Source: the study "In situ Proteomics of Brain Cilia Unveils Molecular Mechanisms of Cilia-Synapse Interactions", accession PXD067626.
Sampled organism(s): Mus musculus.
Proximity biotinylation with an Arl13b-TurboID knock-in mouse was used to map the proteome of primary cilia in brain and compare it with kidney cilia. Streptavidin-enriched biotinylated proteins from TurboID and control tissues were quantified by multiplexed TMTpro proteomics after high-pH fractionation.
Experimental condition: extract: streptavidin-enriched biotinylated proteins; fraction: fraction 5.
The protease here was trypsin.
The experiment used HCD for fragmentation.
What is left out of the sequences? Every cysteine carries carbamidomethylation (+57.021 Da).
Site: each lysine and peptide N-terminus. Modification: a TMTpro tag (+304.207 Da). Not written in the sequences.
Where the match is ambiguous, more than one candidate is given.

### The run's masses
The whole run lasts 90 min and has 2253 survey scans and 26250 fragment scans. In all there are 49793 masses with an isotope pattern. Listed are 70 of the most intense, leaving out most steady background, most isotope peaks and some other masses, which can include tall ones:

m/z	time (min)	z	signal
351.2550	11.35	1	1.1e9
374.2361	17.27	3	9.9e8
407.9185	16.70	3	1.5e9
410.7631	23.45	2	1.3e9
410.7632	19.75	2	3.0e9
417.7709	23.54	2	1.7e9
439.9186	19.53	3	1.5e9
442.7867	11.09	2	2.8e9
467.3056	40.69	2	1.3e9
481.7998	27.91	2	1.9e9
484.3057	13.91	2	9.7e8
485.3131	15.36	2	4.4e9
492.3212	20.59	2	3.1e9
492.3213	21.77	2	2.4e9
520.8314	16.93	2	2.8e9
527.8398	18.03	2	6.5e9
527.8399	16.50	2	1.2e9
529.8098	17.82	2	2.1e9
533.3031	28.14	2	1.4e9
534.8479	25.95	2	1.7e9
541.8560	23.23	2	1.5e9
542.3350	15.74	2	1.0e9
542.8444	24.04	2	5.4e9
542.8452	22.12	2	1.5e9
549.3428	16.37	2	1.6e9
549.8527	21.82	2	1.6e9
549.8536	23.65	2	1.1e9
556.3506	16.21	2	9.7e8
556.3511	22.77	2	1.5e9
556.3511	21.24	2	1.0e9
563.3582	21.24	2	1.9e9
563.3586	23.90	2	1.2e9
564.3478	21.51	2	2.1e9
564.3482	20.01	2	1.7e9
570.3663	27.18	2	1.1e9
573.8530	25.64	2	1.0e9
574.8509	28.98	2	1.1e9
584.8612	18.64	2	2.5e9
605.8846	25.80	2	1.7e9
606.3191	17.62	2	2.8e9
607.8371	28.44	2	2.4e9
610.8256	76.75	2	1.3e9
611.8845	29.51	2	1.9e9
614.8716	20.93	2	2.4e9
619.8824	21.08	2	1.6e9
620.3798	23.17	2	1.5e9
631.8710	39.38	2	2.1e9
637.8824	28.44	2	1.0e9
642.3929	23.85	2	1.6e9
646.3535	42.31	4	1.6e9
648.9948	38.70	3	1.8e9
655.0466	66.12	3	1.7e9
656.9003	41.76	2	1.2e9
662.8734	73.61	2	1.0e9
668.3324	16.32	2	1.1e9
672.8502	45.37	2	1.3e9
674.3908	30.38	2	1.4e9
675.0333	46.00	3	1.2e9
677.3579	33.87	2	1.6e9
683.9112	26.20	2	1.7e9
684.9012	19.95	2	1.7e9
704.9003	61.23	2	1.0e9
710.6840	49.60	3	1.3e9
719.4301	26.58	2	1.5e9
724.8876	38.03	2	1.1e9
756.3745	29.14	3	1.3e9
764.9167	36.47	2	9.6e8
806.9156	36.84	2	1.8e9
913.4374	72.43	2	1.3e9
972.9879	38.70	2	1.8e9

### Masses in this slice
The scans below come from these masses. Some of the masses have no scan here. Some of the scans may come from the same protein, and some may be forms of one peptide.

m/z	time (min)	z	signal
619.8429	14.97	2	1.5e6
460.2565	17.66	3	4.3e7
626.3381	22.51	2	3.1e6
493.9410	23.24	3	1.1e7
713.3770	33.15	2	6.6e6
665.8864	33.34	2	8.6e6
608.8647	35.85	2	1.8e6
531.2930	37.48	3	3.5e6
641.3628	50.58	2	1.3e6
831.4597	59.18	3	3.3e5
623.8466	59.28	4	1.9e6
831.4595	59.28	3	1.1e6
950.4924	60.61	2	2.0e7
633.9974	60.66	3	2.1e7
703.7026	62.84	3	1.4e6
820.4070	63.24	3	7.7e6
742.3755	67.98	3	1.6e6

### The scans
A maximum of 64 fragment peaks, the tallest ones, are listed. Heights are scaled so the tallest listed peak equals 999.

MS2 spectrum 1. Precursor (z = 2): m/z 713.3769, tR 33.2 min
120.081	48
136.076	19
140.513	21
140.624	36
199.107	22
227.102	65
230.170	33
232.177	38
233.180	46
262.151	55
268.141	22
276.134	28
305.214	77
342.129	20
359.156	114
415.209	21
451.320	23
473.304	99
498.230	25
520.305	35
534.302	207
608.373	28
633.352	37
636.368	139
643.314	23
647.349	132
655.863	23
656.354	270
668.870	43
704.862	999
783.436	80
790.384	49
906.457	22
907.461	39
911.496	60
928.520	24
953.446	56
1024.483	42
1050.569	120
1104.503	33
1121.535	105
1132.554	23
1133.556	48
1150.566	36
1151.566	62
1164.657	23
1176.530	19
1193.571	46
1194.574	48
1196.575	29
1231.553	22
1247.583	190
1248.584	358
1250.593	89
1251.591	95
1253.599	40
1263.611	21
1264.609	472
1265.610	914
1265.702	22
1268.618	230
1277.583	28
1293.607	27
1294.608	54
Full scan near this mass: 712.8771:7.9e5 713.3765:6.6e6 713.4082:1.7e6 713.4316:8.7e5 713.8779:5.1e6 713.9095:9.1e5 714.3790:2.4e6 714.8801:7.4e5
Proposed peptide: PAYFQRPEN (confidence 0.99)
Interpreted peaks:
| m/z | ion |
|---|---|
| 120.081 | imm(F) |
| 136.076 | imm(Y) |
| 305.214 | intact tag |
| 342.129 | y3-17 |
| 359.156 | y3 |
| 473.304 | b2 |
| 498.230 | y4-17 |
| 534.302 | b6^2 |
| 608.373 | a3 |
| 636.368 | b3 |
| 643.314 | y5 |
| 647.349 | b8^2 |
| 704.862 | prec-17^2 |
| 783.436 | b4 |
| 790.384 | y6 |
| 911.496 | b5 |
| 953.446 | y7 |
| 1024.483 | y8 |
| 1050.569 | b6-17 |
| 1164.657 | b7 |

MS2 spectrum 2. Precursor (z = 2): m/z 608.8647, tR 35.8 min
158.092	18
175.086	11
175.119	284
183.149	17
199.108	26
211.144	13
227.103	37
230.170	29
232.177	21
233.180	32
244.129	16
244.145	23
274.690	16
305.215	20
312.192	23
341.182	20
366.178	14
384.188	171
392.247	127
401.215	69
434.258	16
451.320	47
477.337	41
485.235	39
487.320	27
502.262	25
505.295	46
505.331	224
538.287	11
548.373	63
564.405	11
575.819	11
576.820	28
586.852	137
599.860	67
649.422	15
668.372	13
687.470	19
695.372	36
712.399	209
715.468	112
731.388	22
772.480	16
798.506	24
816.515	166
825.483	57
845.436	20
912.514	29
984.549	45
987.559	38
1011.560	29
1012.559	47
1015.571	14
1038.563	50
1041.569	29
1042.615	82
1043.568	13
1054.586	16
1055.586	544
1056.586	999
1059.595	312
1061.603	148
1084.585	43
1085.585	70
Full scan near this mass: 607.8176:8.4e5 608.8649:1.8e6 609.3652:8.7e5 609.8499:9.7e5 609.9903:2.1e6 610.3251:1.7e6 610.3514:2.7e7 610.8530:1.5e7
Proposed peptide: SIPITPER (confidence 0.98)
Interpreted peaks:
| m/z | ion |
|---|---|
| 158.092 | y1-17 |
| 175.119 | y1 |
| 305.215 | intact tag |
| 312.192 | PIT internal |
| 384.188 | y3-17 |
| 392.247 | b1 |
| 401.215 | y3 |
| 477.337 | a2 |
| 485.235 | y4-17 |
| 487.320 | b2-18 |
| 502.262 | y4 |
| 505.331 | b2 |
| 538.287 | PITPE internal |
| 599.860 | prec-18^2 |
| 687.470 | a4 |
| 695.372 | y6-17 |
| 712.399 | y6 |
| 715.468 | b4 |
| 798.506 | b5-18 |
| 816.515 | b5 |
| 825.483 | y7 |
| 1042.615 | b7 |

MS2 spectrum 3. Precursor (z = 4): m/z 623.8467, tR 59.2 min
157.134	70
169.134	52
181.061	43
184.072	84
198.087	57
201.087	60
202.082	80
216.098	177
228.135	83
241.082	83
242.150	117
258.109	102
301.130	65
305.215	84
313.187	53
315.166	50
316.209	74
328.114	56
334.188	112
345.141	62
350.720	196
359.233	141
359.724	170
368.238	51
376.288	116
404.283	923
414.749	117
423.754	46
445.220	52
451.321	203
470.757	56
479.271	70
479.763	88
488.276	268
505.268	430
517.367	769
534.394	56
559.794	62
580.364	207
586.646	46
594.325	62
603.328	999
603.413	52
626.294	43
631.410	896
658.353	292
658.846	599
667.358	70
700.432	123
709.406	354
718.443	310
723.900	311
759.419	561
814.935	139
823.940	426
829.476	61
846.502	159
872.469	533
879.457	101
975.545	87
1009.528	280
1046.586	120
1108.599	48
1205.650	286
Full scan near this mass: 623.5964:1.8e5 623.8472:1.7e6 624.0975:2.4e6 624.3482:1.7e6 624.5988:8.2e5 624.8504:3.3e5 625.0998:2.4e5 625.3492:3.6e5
Proposed peptide: VLNSQEALQPVHYEEK (confidence 0.99)
Interpreted peaks:
| m/z | ion |
|---|---|
| 184.072 | NS-18 internal |
| 198.087 | SQ-18 internal |
| 201.087 | EA internal |
| 202.082 | NS internal |
| 216.098 | SQ internal |
| 228.135 | LN internal |
| 242.150 | LQ internal |
| 258.109 | QE internal |
| 301.130 | HY internal |
| 305.215 | intact tag |
| 313.187 | ALQ internal |
| 315.166 | LNS internal |
| 334.188 | PVH internal |
| 345.141 | SQE internal |
| 376.288 | a1 |
| 404.283 | b1 |
| 451.321 | y1 |
| 505.268 | y5^2 |
| 517.367 | b2 |
| 580.364 | y2 |
| 594.325 | y7-18^2 |
| 603.328 | y7^2 |
| 603.413 | a3 |
| 626.294 | PVHYE internal |
| 631.410 | b3 |
| 658.353 | y8-18^2 |
| 658.846 | y8-17^2 |
| 667.358 | y8^2 |
| 700.432 | b4-18 |
| 709.406 | y3 |
| 718.443 | b4 |
| 723.900 | y9^2 |
| 759.419 | y10^2 |
| 814.935 | y11-18^2 |
| 823.940 | y11^2 |
| 829.476 | b5-17 |
| 846.502 | b5 |
| 872.469 | y4 |
| 879.457 | y12-17^2 |
| 975.545 | b6 |
| 1009.528 | y5 |
| 1046.586 | b7 |
| 1108.599 | y6 |
| 1205.650 | y7 |

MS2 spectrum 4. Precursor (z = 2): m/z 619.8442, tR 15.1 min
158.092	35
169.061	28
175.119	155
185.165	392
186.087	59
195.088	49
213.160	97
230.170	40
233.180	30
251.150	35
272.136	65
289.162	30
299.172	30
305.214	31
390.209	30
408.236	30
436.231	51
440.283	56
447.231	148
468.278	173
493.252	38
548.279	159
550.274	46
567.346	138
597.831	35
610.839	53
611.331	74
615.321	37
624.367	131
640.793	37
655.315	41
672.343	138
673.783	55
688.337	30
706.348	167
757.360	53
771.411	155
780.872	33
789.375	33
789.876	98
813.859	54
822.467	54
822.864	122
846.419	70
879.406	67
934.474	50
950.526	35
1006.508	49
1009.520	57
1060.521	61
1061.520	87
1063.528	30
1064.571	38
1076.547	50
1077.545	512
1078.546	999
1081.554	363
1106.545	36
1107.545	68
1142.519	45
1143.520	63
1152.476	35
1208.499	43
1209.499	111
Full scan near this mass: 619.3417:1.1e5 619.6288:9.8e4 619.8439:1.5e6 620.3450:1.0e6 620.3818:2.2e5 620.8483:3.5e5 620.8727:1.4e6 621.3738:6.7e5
Proposed peptide: YVGPTQNR (confidence 0.99)
Interpreted peaks:
| m/z | ion |
|---|---|
| 158.092 | y1-17 |
| 175.119 | y1 |
| 272.136 | y2-17 |
| 289.162 | y2 |
| 305.214 | intact tag |
| 440.283 | a1 |
| 468.278 | b1 |
| 567.346 | b2 |
| 610.839 | prec-18^2 |
| 611.331 | prec-17^2 |
| 615.321 | y5 |
| 624.367 | b3 |
| 655.315 | y6-17 |
| 672.343 | y6 |
| 771.411 | y7 |
| 822.467 | b5 |
| 950.526 | b6 |
| 1064.571 | b7 |

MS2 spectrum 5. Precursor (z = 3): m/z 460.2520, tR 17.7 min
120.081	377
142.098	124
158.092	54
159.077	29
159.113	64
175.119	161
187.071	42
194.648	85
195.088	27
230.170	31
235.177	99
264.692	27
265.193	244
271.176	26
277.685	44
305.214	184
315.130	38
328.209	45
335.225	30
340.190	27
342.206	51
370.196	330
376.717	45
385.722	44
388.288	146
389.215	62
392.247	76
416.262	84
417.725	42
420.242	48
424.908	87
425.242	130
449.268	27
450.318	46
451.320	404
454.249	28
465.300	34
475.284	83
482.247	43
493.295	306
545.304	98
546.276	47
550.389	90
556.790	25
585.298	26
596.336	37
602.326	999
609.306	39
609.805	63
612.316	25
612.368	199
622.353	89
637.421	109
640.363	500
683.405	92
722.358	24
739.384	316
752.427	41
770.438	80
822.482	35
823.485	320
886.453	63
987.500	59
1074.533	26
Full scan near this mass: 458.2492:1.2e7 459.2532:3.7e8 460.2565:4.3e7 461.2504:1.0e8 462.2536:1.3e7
Proposed peptide: STFHGEQLR (confidence 0.99)
Interpreted peaks:
| m/z | ion |
|---|---|
| 120.081 | imm(F) |
| 158.092 | y1-17 |
| 159.077 | GE-28 internal |
| 175.119 | y1 |
| 187.071 | GE internal |
| 195.088 | HG internal |
| 271.176 | y2-17 |
| 305.214 | intact tag |
| 315.130 | GEQ internal |
| 370.196 | y6^2 |
| 389.215 | b4^2 |
| 392.247 | b1 |
| 416.262 | y3 |
| 417.725 | b5^2 |
| 454.249 | prec-18^3 |
| 465.300 | a2 |
| 475.284 | b2-18 |
| 482.247 | b6^2 |
| 493.295 | b2 |
| 545.304 | y4 |
| 546.276 | b7^2 |
| 585.298 | y5-17 |
| 602.326 | y5 |
| 612.368 | a3 |
| 622.353 | b3-18 |
| 640.363 | b3 |
| 722.358 | y6-17 |
| 739.384 | y6 |
| 886.453 | y7 |
| 987.500 | y8 |

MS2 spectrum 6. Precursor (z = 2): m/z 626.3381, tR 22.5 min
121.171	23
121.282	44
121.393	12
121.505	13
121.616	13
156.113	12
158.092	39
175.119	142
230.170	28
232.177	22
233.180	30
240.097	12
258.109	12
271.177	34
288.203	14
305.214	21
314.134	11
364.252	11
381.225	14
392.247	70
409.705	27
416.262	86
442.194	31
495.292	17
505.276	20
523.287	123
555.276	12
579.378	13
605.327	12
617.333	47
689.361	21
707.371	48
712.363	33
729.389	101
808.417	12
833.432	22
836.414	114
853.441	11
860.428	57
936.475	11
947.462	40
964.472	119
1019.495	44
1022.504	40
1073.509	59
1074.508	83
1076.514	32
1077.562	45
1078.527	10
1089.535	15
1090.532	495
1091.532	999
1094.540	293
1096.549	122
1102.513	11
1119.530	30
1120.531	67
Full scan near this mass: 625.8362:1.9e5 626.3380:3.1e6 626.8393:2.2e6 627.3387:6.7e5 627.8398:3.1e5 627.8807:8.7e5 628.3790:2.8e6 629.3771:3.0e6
Proposed peptide: SMPSEQIR (confidence 0.99)
Interpreted peaks:
| m/z | ion |
|---|---|
| 158.092 | y1-17 |
| 175.119 | y1 |
| 271.177 | y2-17 |
| 288.203 | y2 |
| 305.214 | intact tag |
| 314.134 | PSE internal |
| 364.252 | a1 |
| 392.247 | b1 |
| 416.262 | y3 |
| 442.194 | PSEQ internal |
| 495.292 | a2 |
| 505.276 | b2-18 |
| 523.287 | b2 |
| 555.276 | PSEQI internal |
| 617.333 | prec-18^2 |
| 689.361 | b4-18 |
| 707.371 | b4 |
| 712.363 | y6-17 |
| 729.389 | y6 |
| 808.417 | a5 |
| 836.414 | b5 |
| 860.428 | y7 |
| 936.475 | a6 |
| 964.472 | b6 |
| 1077.562 | b7 |

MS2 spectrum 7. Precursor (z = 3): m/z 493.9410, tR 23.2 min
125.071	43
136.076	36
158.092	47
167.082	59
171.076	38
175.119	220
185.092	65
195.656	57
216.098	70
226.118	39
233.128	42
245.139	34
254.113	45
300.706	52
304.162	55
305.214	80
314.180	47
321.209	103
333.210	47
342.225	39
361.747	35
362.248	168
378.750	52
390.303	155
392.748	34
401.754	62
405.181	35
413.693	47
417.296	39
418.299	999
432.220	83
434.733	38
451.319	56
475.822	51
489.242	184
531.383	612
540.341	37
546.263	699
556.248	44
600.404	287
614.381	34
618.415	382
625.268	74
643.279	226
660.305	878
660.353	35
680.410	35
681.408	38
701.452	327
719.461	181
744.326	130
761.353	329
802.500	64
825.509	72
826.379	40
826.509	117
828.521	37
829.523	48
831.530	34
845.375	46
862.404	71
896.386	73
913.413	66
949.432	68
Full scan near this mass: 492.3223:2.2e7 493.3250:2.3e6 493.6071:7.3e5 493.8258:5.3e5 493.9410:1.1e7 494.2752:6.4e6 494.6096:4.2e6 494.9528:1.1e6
Proposed peptide: IISTTNGGQER (confidence 0.99)
Interpreted peaks:
| m/z | ion |
|---|---|
| 158.092 | y1-17 |
| 175.119 | y1 |
| 216.098 | TN internal |
| 304.162 | y2 |
| 305.214 | intact tag |
| 390.303 | a1 |
| 418.299 | b1 |
| 432.220 | y3 |
| 489.242 | y4 |
| 531.383 | b2 |
| 546.263 | y5 |
| 600.404 | b3-18 |
| 618.415 | b3 |
| 643.279 | y6-17 |
| 660.305 | y6 |
| 701.452 | b4-18 |
| 719.461 | b4 |
| 744.326 | y7-17 |
| 761.353 | y7 |
| 802.500 | b5-18 |
| 845.375 | y8-17 |
| 862.404 | y8 |
| 949.432 | y9 |

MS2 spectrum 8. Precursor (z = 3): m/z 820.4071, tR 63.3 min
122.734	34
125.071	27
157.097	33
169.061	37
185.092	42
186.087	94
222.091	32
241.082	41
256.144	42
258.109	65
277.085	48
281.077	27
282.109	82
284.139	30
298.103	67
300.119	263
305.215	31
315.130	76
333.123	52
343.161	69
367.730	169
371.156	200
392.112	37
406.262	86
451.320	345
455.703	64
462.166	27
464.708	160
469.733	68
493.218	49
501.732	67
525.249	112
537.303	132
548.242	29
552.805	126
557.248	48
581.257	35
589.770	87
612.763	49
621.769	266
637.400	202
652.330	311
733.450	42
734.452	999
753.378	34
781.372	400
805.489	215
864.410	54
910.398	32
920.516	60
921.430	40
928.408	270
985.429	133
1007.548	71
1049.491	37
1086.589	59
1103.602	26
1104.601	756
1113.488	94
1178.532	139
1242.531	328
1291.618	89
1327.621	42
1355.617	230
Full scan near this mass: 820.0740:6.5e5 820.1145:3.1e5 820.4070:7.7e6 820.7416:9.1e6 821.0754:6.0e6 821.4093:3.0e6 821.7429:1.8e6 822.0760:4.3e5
Proposed peptide: TMDEM(ox)GQEIPSDAPWK (confidence 0.99)
Interpreted peaks:
| m/z | ion |
|---|---|
| 157.097 | PS-28 internal |
| 185.092 | PS internal |
| 186.087 | GQ internal |
| 256.144 | PW-28 internal |
| 258.109 | QE internal |
| 277.085 | EM(ox) internal |
| 282.109 | PSD-18 internal |
| 284.139 | PW internal |
| 300.119 | PSD internal |
| 305.215 | intact tag |
| 315.130 | GQE internal |
| 333.123 | M(ox)GQ internal |
| 367.730 | y3^2 |
| 371.156 | PSDA internal |
| 392.112 | DEM(ox) internal |
| 406.262 | b1 |
| 451.320 | y1 |
| 462.166 | EM(ox)GQ internal |
| 537.303 | b2 |
| 552.805 | y7^2 |
| 637.400 | y2 |
| 652.330 | b3 |
| 734.452 | y3 |
| 753.378 | a4 |
| 781.372 | b4 |
| 805.489 | y4 |
| 864.410 | b5-64 |
| 910.398 | b5-18 |
| 920.516 | y5 |
| 921.430 | b6-64 |
| 928.408 | b5 |
| 985.429 | b6 |
| 1007.548 | y6 |
| 1049.491 | b7-64 |
| 1086.589 | y7-18 |
| 1104.601 | y7 |
| 1113.488 | b7 |
| 1178.532 | b8-64 |
| 1242.531 | b8 |
| 1291.618 | b9-64 |
| 1327.621 | a9 |
| 1355.617 | b9 |

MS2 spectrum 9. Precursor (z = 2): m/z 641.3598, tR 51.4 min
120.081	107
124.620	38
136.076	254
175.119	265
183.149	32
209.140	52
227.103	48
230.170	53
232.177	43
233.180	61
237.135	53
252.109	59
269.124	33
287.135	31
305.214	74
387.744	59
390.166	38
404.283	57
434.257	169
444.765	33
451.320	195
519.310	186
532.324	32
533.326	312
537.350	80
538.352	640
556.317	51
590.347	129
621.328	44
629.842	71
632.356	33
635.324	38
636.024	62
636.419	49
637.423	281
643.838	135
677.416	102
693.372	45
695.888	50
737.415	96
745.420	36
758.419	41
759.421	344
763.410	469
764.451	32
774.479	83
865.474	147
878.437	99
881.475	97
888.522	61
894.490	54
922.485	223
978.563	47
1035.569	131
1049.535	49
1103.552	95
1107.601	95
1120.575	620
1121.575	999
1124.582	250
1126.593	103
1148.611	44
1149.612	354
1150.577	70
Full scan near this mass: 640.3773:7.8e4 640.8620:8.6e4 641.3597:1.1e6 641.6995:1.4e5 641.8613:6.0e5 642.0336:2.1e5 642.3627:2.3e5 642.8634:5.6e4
Proposed peptide: VDAFQLER (confidence 0.99)
Interpreted peaks:
| m/z | ion |
|---|---|
| 120.081 | imm(F) |
| 175.119 | y1 |
| 287.135 | y2-17 |
| 305.214 | intact tag |
| 404.283 | b1 |
| 519.310 | b2 |
| 590.347 | b3 |
| 632.356 | prec-18^2 |
| 737.415 | b4 |
| 763.410 | y6 |
| 865.474 | b5 |
| 878.437 | y7 |
| 978.563 | b6 |
| 1107.601 | b7 |

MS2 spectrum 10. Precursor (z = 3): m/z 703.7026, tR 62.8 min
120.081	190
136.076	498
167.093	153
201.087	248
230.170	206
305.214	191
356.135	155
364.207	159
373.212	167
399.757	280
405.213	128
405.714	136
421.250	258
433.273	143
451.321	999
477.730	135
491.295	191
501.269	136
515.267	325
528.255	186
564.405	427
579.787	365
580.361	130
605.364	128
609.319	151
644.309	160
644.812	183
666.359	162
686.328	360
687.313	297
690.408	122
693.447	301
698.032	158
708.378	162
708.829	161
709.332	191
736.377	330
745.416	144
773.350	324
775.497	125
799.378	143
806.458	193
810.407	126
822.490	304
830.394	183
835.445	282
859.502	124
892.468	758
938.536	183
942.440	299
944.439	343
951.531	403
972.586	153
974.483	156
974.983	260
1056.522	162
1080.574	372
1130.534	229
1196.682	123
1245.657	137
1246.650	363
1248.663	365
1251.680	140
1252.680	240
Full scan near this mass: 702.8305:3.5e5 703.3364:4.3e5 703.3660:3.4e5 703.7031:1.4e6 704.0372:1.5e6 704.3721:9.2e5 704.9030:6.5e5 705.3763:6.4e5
Proposed peptide: WMNVGHEEEELK (confidence 0.99)
Interpreted peaks:
| m/z | ion |
|---|---|
| 305.214 | intact tag |
| 451.321 | y1 |
| 491.295 | b1 |
| 515.267 | b6^2 |
| 564.405 | y2 |
| 579.787 | b7^2 |
| 609.319 | y7^2 |
| 644.309 | b8^2 |
| 644.812 | b8^2 isotope |
| 693.447 | y3 |
| 698.032 | prec-17^3 |
| 708.378 | a3 |
| 708.829 | b9^2 |
| 709.332 | b9^2 isotope |
| 736.377 | b3 |
| 773.350 | b10^2 |
| 822.490 | y4 |
| 835.445 | b4 |
| 892.468 | b5 |
| 951.531 | y5 |
| 1080.574 | y6 |

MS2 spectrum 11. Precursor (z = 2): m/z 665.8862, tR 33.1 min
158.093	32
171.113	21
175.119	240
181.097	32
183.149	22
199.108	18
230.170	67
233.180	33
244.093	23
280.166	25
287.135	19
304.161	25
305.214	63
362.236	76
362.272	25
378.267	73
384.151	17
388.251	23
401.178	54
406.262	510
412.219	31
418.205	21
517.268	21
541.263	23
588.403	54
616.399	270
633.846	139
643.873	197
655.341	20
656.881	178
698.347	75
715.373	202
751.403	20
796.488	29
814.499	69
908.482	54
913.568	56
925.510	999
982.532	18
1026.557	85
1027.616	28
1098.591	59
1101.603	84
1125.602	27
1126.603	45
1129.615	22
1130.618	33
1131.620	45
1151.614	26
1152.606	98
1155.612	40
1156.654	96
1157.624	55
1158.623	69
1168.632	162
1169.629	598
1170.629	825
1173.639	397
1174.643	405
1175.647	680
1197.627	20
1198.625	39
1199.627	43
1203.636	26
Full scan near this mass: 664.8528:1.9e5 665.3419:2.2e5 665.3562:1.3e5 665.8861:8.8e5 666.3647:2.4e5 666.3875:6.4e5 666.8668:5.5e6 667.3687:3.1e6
Proposed peptide: TPLPTVNER (confidence 0.99)
Interpreted peaks:
| m/z | ion |
|---|---|
| 158.093 | y1-17 |
| 175.119 | y1 |
| 287.135 | y2-17 |
| 304.161 | y2 |
| 305.214 | intact tag |
| 378.267 | a1 |
| 401.178 | y3-17 |
| 406.262 | b1 |
| 412.219 | PTVN internal |
| 418.205 | y3 |
| 517.268 | y4 |
| 541.263 | PTVNE internal |
| 588.403 | a3 |
| 616.399 | b3 |
| 656.881 | prec-18^2 |
| 698.347 | y6-17 |
| 715.373 | y6 |
| 796.488 | b5-18 |
| 814.499 | b5 |
| 908.482 | y8-17 |
| 913.568 | b6 |
| 925.510 | y8 |
| 1027.616 | b7 |
| 1156.654 | b8 |

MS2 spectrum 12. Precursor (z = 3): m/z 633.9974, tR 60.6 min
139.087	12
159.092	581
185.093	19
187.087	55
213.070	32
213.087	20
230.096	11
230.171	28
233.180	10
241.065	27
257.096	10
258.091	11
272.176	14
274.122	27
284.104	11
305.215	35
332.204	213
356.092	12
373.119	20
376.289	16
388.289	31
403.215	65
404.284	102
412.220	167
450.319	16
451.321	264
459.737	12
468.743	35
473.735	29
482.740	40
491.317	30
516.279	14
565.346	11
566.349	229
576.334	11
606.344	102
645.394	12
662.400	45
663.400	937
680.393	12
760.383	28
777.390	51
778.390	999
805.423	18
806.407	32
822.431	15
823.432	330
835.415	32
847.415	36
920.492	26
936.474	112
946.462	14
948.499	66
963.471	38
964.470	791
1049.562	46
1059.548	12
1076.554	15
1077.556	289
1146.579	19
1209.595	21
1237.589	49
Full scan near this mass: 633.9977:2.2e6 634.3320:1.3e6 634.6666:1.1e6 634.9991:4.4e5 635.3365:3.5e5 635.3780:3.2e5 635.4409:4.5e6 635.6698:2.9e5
Proposed peptide: VSDGDWICPDK (confidence 0.99)
Interpreted peaks:
| m/z | ion |
|---|---|
| 159.092 | imm(W) |
| 185.093 | PD-28 internal |
| 213.087 | PD internal |
| 230.096 | CP-28 internal |
| 258.091 | CP internal |
| 274.122 | IC internal |
| 305.215 | intact tag |
| 332.204 | y3^2 |
| 373.119 | CPD internal |
| 376.289 | a1 |
| 403.215 | y4-18^2 |
| 404.284 | b1 |
| 412.220 | y4^2 |
| 451.321 | y1 |
| 491.317 | b2 |
| 566.349 | y2 |
| 606.344 | b3 |
| 645.394 | y3-18 |
| 663.400 | y3 |
| 760.383 | b5-18 |
| 778.390 | b5 |
| 805.423 | y4-18 |
| 806.407 | y4-17 |
| 823.432 | y4 |
| 936.474 | a6 |
| 946.462 | b6-18 |
| 964.470 | b6 |
| 1049.562 | a7 |
| 1059.548 | b7-18 |
| 1077.556 | b7 |
| 1209.595 | a8 |
| 1237.589 | b8 |

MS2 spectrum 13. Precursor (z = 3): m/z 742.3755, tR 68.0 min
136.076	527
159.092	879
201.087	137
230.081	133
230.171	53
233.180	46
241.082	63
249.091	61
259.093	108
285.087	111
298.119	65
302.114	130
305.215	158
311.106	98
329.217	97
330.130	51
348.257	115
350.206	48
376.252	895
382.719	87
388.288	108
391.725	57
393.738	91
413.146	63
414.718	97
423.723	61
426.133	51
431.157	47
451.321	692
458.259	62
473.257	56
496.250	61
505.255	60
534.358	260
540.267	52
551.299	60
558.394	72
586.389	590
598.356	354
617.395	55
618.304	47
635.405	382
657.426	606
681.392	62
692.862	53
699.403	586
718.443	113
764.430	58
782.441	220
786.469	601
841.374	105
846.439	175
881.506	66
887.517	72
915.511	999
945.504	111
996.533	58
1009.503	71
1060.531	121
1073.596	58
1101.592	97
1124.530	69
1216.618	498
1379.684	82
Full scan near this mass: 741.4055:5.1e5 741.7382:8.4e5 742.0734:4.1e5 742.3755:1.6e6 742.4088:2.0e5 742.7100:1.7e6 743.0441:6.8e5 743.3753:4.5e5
Proposed peptide: APLAEEWDYM(ox)TM(ox)K (confidence 0.99)
Interpreted peaks:
| m/z | ion |
|---|---|
| 136.076 | imm(Y) |
| 159.092 | imm(W) |
| 201.087 | AE internal |
| 241.082 | EE-18 internal |
| 249.091 | M(ox)T internal |
| 259.093 | EE internal |
| 302.114 | WD internal |
| 305.215 | intact tag |
| 311.106 | YM(ox) internal |
| 330.130 | AEE internal |
| 348.257 | a1 |
| 350.206 | y3^2 |
| 376.252 | b1 |
| 391.725 | y4-64^2 |
| 413.146 | EWD-18 internal |
| 414.718 | y4-18^2 |
| 423.723 | y4^2 |
| 426.133 | DYM(ox) internal |
| 431.157 | EWD internal |
| 451.321 | y1 |
| 473.257 | y5-64^2 |
| 496.250 | y5-18^2 |
| 505.255 | y5^2 |
| 534.358 | y2-64 |
| 540.267 | PLAEE internal |
| 558.394 | a3 |
| 586.389 | b3 |
| 598.356 | y2 |
| 635.405 | y3-64 |
| 657.426 | b4 |
| 681.392 | y3-18 |
| 699.403 | y3 |
| 782.441 | y4-64 |
| 786.469 | b5 |
| 846.439 | y4 |
| 887.517 | a6 |
| 915.511 | b6 |
| 945.504 | y5-64 |
| 1009.503 | y5 |
| 1060.531 | y6-64 |
| 1073.596 | a7 |
| 1101.592 | b7 |
| 1124.530 | y6 |
| 1216.618 | b8 |
| 1379.684 | b9 |

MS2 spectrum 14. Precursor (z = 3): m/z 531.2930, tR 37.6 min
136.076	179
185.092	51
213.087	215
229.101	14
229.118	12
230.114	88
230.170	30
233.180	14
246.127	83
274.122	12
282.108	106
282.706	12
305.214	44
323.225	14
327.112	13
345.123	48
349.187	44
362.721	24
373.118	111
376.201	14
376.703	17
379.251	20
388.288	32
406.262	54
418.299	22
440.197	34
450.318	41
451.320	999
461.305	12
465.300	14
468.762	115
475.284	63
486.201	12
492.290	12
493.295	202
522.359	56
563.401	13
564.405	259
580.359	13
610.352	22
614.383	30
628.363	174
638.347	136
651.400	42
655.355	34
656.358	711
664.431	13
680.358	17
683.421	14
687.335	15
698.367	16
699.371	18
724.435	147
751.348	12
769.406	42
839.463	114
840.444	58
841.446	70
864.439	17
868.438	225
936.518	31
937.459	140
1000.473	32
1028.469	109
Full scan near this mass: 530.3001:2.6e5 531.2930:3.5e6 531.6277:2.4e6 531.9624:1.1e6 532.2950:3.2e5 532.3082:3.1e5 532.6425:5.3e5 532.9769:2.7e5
Proposed peptide: TSYPDCIK (confidence 0.99)
Interpreted peaks:
| m/z | ion |
|---|---|
| 136.076 | imm(Y) |
| 185.092 | PD-28 internal |
| 213.087 | PD internal |
| 246.127 | CI-28 internal |
| 274.122 | CI internal |
| 282.706 | y2^2 |
| 305.214 | intact tag |
| 362.721 | y3^2 |
| 373.118 | PDC internal |
| 406.262 | b1 |
| 451.320 | y1 |
| 465.300 | a2 |
| 468.762 | y5^2 |
| 475.284 | b2-18 |
| 486.201 | PDCI internal |
| 493.295 | b2 |
| 564.405 | y2 |
| 628.363 | a3 |
| 638.347 | b3-18 |
| 656.358 | b3 |
| 724.435 | y3 |
| 839.463 | y4 |
| 840.444 | a5 |
| 868.438 | b5 |
| 936.518 | y5 |
| 1000.473 | a6 |
| 1028.469 | b6 |

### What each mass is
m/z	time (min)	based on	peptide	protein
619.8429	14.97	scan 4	YVGPTQNR	Maob (or a close relative)
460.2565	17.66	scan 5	STFHGEQLR	Mark1
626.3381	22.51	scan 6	SMPSEQIR	Eif3a
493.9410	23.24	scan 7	IISTTNGGQER	Maob
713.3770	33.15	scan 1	PAYFQRPEN	Eif3a
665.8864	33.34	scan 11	TPLPTVNER	Mark1 (or a close relative)
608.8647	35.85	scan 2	SIPITPER	Eif3a
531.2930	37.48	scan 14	TSYPDCIK	Tf
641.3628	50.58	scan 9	VDAFQLER	Eif3a
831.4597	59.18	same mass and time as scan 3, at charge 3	VLNSQEALQPVHYEEK	Maob
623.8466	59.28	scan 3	VLNSQEALQPVHYEEK	Maob
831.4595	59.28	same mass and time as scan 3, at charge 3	VLNSQEALQPVHYEEK	Maob
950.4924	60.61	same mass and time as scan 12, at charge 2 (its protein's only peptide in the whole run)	VSDGDWICPDK	Zranb2 (rests on one peptide)
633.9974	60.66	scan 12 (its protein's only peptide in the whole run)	VSDGDWICPDK	Zranb2 (rests on one peptide)
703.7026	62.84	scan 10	WMNVGHEEEELK	Mark1
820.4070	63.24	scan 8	TMDEM(ox)GQEIPSDAPWK	Maob
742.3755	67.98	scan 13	APLAEEWDYM(ox)TM(ox)K	Maob

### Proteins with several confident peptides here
- Scans 1, 2, 6 and 9: 4 peptides of Eukaryotic translation initiation factor 3 subunit A (Eif3a, P23116). These scans cover residues 2-10, 328-335, 462-469 and 513-520 of its 1344 residues.
- Scans 3, 4, 7, 8 and 13: 5 peptides of Amine oxidase [flavin-containing] B (Maob, Q8BW75). These scans cover residues 60-67, 121-149, 198-208 and 371-386 of its 520 residues. 1 of the peptides could also come from a close relative.
- Scans 5, 10 and 11: 3 peptides of Serine/threonine-protein kinase MARK1 (Mark1, Q8VHJ5). These scans cover residues 5-13, 310-321 and 612-620 of its 795 residues. 1 of the peptides could also come from a close relative.